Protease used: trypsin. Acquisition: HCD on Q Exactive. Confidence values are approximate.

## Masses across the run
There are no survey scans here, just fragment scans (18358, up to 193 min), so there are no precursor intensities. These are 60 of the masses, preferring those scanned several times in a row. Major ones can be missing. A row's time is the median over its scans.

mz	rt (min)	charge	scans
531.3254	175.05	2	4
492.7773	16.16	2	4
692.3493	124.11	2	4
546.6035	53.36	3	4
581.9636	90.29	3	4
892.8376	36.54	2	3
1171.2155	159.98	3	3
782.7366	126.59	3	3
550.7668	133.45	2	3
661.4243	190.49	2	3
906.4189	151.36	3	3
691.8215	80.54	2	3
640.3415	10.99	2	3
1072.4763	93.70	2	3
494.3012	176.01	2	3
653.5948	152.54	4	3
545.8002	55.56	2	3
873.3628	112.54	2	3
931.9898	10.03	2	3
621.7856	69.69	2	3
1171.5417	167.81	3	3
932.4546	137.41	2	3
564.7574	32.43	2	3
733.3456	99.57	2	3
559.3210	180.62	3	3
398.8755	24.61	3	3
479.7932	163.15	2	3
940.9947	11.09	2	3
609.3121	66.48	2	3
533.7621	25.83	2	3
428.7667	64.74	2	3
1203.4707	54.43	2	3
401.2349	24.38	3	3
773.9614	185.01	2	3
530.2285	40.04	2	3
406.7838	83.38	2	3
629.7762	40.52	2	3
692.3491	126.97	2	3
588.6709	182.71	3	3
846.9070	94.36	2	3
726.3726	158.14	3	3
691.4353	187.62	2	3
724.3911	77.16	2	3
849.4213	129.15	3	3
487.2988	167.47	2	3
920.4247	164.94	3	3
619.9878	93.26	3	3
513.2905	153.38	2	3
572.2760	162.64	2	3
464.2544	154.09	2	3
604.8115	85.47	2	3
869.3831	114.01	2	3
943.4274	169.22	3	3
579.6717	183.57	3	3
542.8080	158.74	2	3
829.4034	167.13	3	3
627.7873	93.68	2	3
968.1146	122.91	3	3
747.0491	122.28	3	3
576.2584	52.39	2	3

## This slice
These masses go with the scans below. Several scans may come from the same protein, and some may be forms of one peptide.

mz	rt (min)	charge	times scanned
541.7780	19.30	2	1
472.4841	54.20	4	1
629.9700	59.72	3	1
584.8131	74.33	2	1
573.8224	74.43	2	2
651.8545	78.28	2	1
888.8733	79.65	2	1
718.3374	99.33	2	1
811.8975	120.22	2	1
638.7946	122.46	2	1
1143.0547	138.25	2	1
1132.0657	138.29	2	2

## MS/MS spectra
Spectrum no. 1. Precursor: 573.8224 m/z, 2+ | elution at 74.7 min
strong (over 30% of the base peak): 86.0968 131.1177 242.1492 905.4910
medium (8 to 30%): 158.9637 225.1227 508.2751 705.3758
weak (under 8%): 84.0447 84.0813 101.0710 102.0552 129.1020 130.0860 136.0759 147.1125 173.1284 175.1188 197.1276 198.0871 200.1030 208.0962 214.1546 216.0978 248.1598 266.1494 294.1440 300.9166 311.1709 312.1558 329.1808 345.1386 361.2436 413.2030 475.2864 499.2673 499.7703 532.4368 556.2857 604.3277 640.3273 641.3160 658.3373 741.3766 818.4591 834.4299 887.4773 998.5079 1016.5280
ID: LQSLTENLTK, probability 99%
Peak labels: 84.04 (Imm-E-H2O), 84.08 (Imm-K-NH3), 86.10 (Imm-L/I), 101.07 (Imm-Q), 102.06 (Imm-E), 129.10 (y_1-H2O), 130.09 (y_1-NH3), 147.11 (y_1), 198.09 (QS-H2O internal), 214.15 (a_2), 216.10 (QS internal), 225.12 (b_2-NH3), 242.15 (b_2), 248.16 (y_2), 311.17 (b_3-H2O), 312.16 (b_3-NH3), 329.18 (b_3), 345.14 (TEN internal), 361.24 (y_3), 475.29 (y_4), 508.28 (y_9-H2O(2+)), 604.33 (y_5), 705.38 (y_6), 818.46 (y_7), 887.48 (y_8-H2O), 905.49 (y_8), 1016.53 (y_9-NH3)

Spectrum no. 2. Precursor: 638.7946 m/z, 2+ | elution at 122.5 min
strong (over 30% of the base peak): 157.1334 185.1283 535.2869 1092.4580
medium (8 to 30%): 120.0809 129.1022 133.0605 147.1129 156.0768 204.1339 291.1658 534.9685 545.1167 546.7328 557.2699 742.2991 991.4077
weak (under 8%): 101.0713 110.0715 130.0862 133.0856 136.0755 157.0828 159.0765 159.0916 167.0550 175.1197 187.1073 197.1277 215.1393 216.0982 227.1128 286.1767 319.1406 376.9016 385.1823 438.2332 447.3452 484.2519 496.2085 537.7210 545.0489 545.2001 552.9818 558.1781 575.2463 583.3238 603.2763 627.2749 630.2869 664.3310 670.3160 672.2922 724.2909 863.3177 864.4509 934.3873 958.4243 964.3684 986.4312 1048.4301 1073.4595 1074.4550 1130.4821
ID: AITGFDDPFSGK, carrying a sodium ion in place of a proton (+21.982 Da) at an undetermined site, probability 90%
Peak labels: 120.08 (Imm-F), 129.10 (y_1-H2O), 130.09 (y_1-NH3), 147.11 (y_1), 157.13 (a_2), 159.08 (TG internal), 185.13 (b_2), 187.11 (y_2-NH3), 197.13 (IT-H2O internal), 204.13 (y_2), 215.14 (IT internal), 286.18 (b_3), 291.17 (y_3), 438.23 (y_4), 496.21 (y_9(2+)), 535.29 (y_5), 537.72 (y_10-H2O(2+)), 546.73 (y_10(2+)), 603.28 (y_11(2+)), 630.29 (precursor-NH3(2+)), 672.29 (y_6), 724.29 (b_7-H2O), 742.30 (b_7), 934.39 (y_8), 958.42 (a_9), 986.43 (b_9), 991.41 (y_9), 1073.46 (b_10), 1074.46 (y_10-H2O), 1092.46 (y_10), 1130.48 (b_11)

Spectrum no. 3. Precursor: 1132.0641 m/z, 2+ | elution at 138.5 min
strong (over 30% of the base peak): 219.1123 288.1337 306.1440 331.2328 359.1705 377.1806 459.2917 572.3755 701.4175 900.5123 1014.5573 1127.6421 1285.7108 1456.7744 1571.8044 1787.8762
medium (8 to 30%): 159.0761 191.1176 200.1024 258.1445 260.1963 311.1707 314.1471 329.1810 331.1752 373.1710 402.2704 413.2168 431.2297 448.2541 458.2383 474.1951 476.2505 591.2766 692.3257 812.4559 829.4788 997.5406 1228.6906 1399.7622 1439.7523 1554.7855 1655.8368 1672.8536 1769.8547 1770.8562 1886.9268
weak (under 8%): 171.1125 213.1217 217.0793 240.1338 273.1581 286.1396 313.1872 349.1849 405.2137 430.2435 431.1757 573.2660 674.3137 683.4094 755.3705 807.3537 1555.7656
ID: AFSAVDTDGNGTINAQELGAALK, probability 99%
Peak labels: 159.08 (SA internal), 171.11 (AV internal), 191.12 (a_2), 200.10 (AQ internal), 219.11 (b_2), 240.13 (SAV-H2O internal), 258.14 (SAV internal), 260.20 (y_2), 286.14 (AVD internal), 288.13 (b_3-H2O), 306.14 (b_3), 311.17 (TIN-H2O internal), 313.19 (LGAA internal), 314.15 (NAQ internal), 329.18 (TIN internal), 331.23 (y_3), 349.18 (a_4), 359.17 (b_4-H2O), 373.17 (SAVD internal), 377.18 (b_4), 402.27 (y_4), 405.21 (FSAV internal), 431.18 (VDTD internal), 448.25 (a_5), 458.24 (b_5-H2O), 459.29 (y_5), 476.25 (b_5), 572.38 (y_6), 573.27 (b_6-H2O), 591.28 (b_6), 674.31 (b_7-H2O), 683.41 (y_7-H2O), 692.33 (b_7), 701.42 (y_7), 807.35 (b_8), 812.46 (y_8-NH3), 829.48 (y_8), 900.51 (y_9), 997.54 (y_10-NH3), 1014.56 (y_10), 1127.64 (y_11), 1228.69 (y_12), 1285.71 (y_13), 1399.76 (y_14), 1439.75 (y_15-NH3), 1456.77 (y_15), 1554.79 (y_16-NH3), 1571.80 (y_16), 1655.84 (y_17-NH3), 1672.85 (y_17), 1769.85 (y_18-H2O), 1770.86 (y_18-NH3), 1787.88 (y_18), 1886.93 (y_19)

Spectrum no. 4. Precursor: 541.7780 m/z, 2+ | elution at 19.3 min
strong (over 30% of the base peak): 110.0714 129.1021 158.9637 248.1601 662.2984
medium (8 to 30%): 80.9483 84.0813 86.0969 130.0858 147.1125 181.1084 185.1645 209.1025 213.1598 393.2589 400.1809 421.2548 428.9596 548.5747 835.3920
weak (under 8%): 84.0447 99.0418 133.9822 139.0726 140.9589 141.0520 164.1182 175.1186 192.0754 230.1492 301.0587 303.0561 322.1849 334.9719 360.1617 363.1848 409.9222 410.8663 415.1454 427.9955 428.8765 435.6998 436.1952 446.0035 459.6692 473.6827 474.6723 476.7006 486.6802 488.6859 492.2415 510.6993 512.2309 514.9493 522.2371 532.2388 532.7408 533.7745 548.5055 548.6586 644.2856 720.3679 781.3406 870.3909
ID: VLAHPSDDTK, probability 99%
Peak labels: 84.08 (Imm-K-NH3), 86.10 (Imm-L/I), 110.07 (Imm-H), 129.10 (y_1-H2O), 130.09 (y_1-NH3), 147.11 (y_1), 181.11 (AH-CO internal), 185.16 (a_2), 209.10 (AH internal), 213.16 (b_2), 230.15 (y_2-H2O), 248.16 (y_2), 322.18 (LAH internal), 363.18 (y_3), 393.26 (a_4), 400.18 (y_7(2+)), 415.15 (PSDD internal), 421.25 (b_4), 435.70 (y_8(2+)), 492.24 (y_9(2+)), 644.29 (y_6-H2O), 662.30 (y_6), 720.37 (b_7), 781.34 (y_7-H2O), 835.39 (b_8), 870.39 (y_8)

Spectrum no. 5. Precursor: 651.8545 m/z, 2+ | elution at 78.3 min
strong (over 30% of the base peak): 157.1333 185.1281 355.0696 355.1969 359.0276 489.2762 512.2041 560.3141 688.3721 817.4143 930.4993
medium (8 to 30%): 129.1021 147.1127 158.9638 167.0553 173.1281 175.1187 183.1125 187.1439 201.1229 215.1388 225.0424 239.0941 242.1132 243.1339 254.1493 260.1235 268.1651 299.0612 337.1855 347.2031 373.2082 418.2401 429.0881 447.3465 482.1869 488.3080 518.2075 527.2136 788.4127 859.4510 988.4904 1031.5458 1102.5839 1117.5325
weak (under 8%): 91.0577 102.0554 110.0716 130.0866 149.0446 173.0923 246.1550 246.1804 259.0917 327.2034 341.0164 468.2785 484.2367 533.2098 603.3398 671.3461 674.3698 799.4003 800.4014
ID: LSATLEQAAATAR, probability 99%
Peak labels: 102.06 (Imm-E), 173.09 (AT internal), 173.13 (a_2), 175.12 (y_1), 183.11 (b_2-H2O), 187.14 (TL-CO internal), 201.12 (b_2), 215.14 (TL internal), 242.11 (SAT-H2O internal), 243.13 (LE internal), 246.16 (y_2), 254.15 (b_3-H2O), 260.12 (SAT internal), 347.20 (y_3), 355.20 (b_4-H2O), 373.21 (b_4), 418.24 (y_4), 468.28 (b_5-H2O), 489.28 (y_5), 560.31 (y_6), 671.35 (y_7-NH3), 688.37 (y_7), 799.40 (y_8-H2O), 817.41 (y_8), 930.50 (y_9), 1031.55 (y_10), 1102.58 (y_11)

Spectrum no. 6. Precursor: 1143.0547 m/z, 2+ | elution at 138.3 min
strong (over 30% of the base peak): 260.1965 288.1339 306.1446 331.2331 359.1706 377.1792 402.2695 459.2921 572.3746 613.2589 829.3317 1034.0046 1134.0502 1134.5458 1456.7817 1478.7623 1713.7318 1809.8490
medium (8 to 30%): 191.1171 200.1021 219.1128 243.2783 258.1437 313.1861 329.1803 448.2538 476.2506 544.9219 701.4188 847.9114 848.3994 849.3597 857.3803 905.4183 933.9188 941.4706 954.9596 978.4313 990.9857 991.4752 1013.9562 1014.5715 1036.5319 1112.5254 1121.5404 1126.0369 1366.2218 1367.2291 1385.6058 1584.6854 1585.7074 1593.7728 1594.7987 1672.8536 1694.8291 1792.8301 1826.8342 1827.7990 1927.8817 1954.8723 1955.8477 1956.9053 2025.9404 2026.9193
Against scan 3, this peptide measures about 21.98 Da heavier. Recurring here: that scan's y_2, y_3, y_4, y_5, y_6, y_7, y_10 and y_15. Shifted by that mass: scan 3's b_8 to 829.33, y_16 to 1593.77, y_17 to 1694.83, y_18 to 1809.85.
ID: AFSAVDTDGNGTINAQELGAALK with a sodium ion in place of a proton (+21.982 Da); the site is not settled, probability 90%
Peak labels: 191.12 (a_2), 200.10 (AQ internal), 219.11 (b_2), 258.14 (SAV internal), 260.20 (y_2), 288.13 (b_3-H2O), 306.14 (b_3), 313.19 (LGAA internal), 329.18 (TIN internal), 331.23 (y_3), 359.17 (b_4-H2O), 377.18 (b_4), 402.27 (y_4), 448.25 (a_5), 459.29 (y_5), 476.25 (b_5), 572.37 (y_6), 701.42 (y_7), 829.33 (b_8), 847.91 (y_17(2+)), 905.42 (y_18(2+)), 954.96 (y_19(2+)), 1014.57 (y_10), 1034.00 (y_21(2+)), 1134.05 (precursor-H2O(2+)), 1134.55 (precursor-NH3(2+)), 1385.61 (b_14), 1456.78 (y_15), 1584.69 (b_16), 1593.77 (y_16), 1694.83 (y_17), 1713.73 (b_17), 1792.83 (y_18-NH3), 1809.85 (y_18), 1826.83 (b_18), 1954.87 (b_20)

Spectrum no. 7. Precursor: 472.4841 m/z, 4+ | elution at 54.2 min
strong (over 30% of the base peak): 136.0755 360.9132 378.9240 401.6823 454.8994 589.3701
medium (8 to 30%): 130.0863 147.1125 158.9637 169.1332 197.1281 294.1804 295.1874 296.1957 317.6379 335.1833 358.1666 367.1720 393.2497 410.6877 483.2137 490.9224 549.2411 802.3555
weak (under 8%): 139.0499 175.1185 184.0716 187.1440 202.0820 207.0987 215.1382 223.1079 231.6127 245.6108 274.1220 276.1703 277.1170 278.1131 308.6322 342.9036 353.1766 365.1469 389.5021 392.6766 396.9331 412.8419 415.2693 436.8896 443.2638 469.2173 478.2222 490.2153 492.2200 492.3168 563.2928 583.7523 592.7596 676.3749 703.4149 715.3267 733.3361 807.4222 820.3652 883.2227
ID: HSQHGSVSYNSNPVVFK, probability 99%
Peak labels: 130.09 (y_1-NH3), 136.08 (Imm-Y), 147.11 (y_1), 184.07 (NS-H2O internal), 197.13 (y_3(2+)), 202.08 (NS internal), 245.61 (b_4(2+)), 274.12 (b_5(2+)), 276.17 (y_2-H2O), 278.11 (YN internal), 294.18 (y_2), 295.19 (y_5(2+)), 296.20 (PVV internal), 308.63 (b_6-H2O(2+)), 317.64 (b_6(2+)), 358.17 (b_7-H2O(2+)), 365.15 (SYN internal), 367.17 (b_7(2+)), 393.25 (y_3), 401.68 (b_8-H2O(2+)), 410.69 (b_8(2+)), 443.26 (PVVF internal), 483.21 (b_9-H2O(2+)), 490.22 (b_4), 492.22 (b_9(2+)), 492.32 (y_4), 549.24 (b_10(2+)), 583.75 (b_11-H2O(2+)), 589.37 (y_5), 592.76 (b_11(2+)), 703.41 (y_6), 715.33 (b_7-H2O), 733.34 (b_7), 802.36 (b_8-H2O), 820.37 (b_8)

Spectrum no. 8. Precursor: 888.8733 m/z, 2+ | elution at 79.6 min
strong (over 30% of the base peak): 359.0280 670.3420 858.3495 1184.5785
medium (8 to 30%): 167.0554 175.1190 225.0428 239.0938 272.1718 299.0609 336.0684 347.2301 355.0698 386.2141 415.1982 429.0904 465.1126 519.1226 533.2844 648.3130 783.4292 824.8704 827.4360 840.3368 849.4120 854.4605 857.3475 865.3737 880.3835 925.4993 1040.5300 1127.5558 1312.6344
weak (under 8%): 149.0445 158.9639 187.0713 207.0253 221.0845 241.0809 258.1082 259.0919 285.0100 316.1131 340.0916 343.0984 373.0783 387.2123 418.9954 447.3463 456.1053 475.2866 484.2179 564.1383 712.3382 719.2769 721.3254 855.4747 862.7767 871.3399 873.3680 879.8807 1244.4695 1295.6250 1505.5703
ID: C[+45.9877]GEEQGSDAALHFNPR, probability 90%
Peak labels: 175.12 (y_1), 187.07 (GE internal), 207.03 (b_2), 241.08 (EE-H2O internal), 258.11 (EQ internal), 259.09 (EE internal), 272.17 (y_2), 316.11 (GEE internal), 336.07 (b_3), 386.21 (y_3), 465.11 (b_4), 533.28 (y_4), 648.31 (y_12-NH3(2+)), 670.34 (y_5), 712.34 (y_13-H2O(2+)), 783.43 (y_6), 854.46 (y_7), 879.88 (precursor-H2O(2+)), 880.38 (precursor-H2O(2+) isotope), 925.50 (y_8), 1040.53 (y_9), 1127.56 (y_10), 1184.58 (y_11), 1244.47 (b_12), 1295.63 (y_12-NH3), 1312.63 (y_12), 1505.57 (b_14)

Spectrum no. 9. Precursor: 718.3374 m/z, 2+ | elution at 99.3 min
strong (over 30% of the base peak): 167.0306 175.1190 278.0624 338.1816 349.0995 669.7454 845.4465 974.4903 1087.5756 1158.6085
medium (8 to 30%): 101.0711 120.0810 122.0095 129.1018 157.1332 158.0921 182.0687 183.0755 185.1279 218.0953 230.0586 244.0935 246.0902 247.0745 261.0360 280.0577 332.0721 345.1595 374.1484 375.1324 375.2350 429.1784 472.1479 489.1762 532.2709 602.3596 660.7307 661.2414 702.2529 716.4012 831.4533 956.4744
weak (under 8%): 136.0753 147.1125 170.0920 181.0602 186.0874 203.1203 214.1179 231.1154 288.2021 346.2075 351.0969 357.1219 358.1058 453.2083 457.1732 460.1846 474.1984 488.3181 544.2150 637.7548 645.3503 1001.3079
ID: C[+45.9877]QALEENNLSLR, probability 90%
Peak labels: 101.07 (Imm-Q), 122.01 (a_1), 157.13 (AL-CO internal), 158.09 (y_1-NH3), 175.12 (y_1), 185.13 (AL internal), 244.09 (EN internal), 261.04 (b_2-NH3), 278.06 (b_2), 288.20 (y_2), 332.07 (b_3-NH3), 349.10 (b_3), 375.24 (y_3), 488.32 (y_4), 602.36 (y_5), 702.25 (b_6-H2O), 716.40 (y_6), 845.45 (y_7), 956.47 (y_8-H2O), 974.49 (y_8), 1087.58 (y_9), 1158.61 (y_10)

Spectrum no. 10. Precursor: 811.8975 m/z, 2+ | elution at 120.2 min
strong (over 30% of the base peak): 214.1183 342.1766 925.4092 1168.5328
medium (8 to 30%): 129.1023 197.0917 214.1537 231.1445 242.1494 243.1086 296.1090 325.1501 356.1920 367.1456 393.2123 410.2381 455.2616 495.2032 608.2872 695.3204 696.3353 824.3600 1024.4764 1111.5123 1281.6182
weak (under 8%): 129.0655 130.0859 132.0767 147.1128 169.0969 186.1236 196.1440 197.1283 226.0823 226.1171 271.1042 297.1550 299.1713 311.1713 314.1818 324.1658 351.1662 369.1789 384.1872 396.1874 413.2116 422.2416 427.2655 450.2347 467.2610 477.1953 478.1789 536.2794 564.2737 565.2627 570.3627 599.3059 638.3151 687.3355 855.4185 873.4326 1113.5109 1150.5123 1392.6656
ID: VNQIGSVTESLQAC[+45.9877]K, probability 85%
Peak labels: 129.10 (y_1-H2O), 130.09 (y_1-NH3), 147.11 (y_1), 186.12 (a_2), 197.09 (b_2-NH3), 214.12 (b_2), 214.15 (QI-CO internal), 242.15 (QI internal), 243.11 (NQ internal), 296.11 (y_2), 299.17 (QIG internal), 314.18 (a_3), 324.17 (b_3-H2O), 325.15 (b_3-NH3), 342.18 (b_3), 356.19 (NQI internal), 367.15 (y_3), 413.21 (NQIG internal), 427.27 (a_4), 455.26 (b_4), 477.20 (y_4-H2O), 478.18 (y_4-NH3), 495.20 (y_4), 608.29 (y_5), 695.32 (y_6), 696.34 (y_13-H2O(2+)), 824.36 (y_7), 925.41 (y_8), 1024.48 (y_9), 1111.51 (y_10), 1150.51 (y_11-H2O), 1168.53 (y_11), 1281.62 (y_12)

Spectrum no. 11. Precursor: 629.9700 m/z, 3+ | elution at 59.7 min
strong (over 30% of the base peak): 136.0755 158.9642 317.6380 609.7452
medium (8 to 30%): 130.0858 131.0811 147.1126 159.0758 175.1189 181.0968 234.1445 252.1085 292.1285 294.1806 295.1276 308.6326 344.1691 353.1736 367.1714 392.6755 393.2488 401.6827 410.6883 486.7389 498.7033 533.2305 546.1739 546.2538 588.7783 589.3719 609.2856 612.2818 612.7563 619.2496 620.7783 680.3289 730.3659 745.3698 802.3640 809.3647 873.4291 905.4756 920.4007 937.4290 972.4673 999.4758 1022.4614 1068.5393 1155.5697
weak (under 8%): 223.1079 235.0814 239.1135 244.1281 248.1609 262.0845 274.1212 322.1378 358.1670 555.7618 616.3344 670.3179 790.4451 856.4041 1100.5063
Compared with scan 7, this peptide measures about 0.98 Da heavier. Shared peaks include that scan's b_5(2+), b_6(2+), b_7(2+), b_8(2+), y_1, y_2, y_3 and y_5.
ID: HSQHGSVSYN[Deamidated]SNPVVFK, probability 95%
Peak labels: 130.09 (y_1-NH3), 136.08 (Imm-Y), 147.11 (y_1), 244.13 (GSV internal), 274.12 (b_5(2+)), 294.18 (y_2), 308.63 (b_6-H2O(2+)), 317.64 (b_6(2+)), 358.17 (b_7-H2O(2+)), 367.17 (b_7(2+)), 393.25 (y_3), 401.68 (b_8-H2O(2+)), 410.69 (b_8(2+)), 589.37 (y_5), 790.45 (y_7), 802.36 (b_8-H2O), 905.48 (y_8), 1068.54 (y_9), 1155.57 (y_10)

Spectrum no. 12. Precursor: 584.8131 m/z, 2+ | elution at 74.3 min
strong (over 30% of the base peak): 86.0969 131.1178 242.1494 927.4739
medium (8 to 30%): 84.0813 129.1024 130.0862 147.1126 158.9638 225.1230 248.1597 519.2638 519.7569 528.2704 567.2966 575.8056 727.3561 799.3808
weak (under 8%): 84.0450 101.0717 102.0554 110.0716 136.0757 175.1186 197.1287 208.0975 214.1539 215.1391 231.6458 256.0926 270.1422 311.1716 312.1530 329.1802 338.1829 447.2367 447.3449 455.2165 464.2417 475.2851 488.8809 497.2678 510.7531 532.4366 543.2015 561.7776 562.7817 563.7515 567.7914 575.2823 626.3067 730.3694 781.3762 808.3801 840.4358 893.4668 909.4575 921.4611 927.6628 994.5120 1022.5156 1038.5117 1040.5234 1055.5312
Against scan 1, the neutral mass is about 21.98 Da heavier. Recurring here: that scan's b_2, b_3, y_1, y_2 and y_4. Moved by the same mass: that scan's y_5 to 626.31, y_6 to 727.36, y_7 to 840.44, y_8 to 927.47.
ID: LQSLTENLTK, carrying a sodium ion in place of a proton (+21.982 Da) at an undetermined site, probability 90%
Peak labels: 84.05 (Imm-Q-NH3), 84.08 (Imm-K-NH3), 86.10 (Imm-L/I), 101.07 (Imm-Q), 129.10 (y_1-H2O), 130.09 (y_1-NH3), 147.11 (y_1), 197.13 (LT-H2O internal), 214.15 (a_2), 215.14 (LT internal), 225.12 (b_2-NH3), 242.15 (b_2), 248.16 (y_2), 311.17 (b_3-H2O), 312.15 (b_3-NH3), 329.18 (b_3), 464.24 (y_8(2+)), 475.29 (y_4), 519.26 (y_9-H2O(2+)), 519.76 (y_9-NH3(2+)), 528.27 (y_9(2+)), 575.81 (precursor-H2O(2+)), 626.31 (y_5), 727.36 (y_6), 808.38 (b_7), 840.44 (y_7), 893.47 (a_8), 909.46 (y_8-H2O), 921.46 (b_8), 927.47 (y_8), 994.51 (a_9), 1022.52 (b_9), 1038.51 (y_9-NH3), 1055.53 (y_9)

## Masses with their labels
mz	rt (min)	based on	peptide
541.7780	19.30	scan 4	VLAHPSDDTK
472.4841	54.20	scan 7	HSQHGSVSYNSNPVVFK
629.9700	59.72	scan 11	HSQHGSVSYN[Deamidated]SNPVVFK
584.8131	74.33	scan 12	LQSLTENLTK and a sodium ion in place of a proton (+21.982 Da), position not fixed by the fragments
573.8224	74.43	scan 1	LQSLTENLTK
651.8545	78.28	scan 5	LSATLEQAAATAR
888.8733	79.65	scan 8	C[+45.9877]GEEQGSDAALHFNPR
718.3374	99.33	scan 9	C[+45.9877]QALEENNLSLR
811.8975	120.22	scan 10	VNQIGSVTESLQAC[+45.9877]K
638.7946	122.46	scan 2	AITGFDDPFSGK + a sodium ion in place of a proton (+21.982 Da) (site open)
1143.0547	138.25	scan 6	AFSAVDTDGNGTINAQELGAALK and a sodium ion in place of a proton (+21.982 Da), position not fixed by the fragments
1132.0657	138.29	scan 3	AFSAVDTDGNGTINAQELGAALK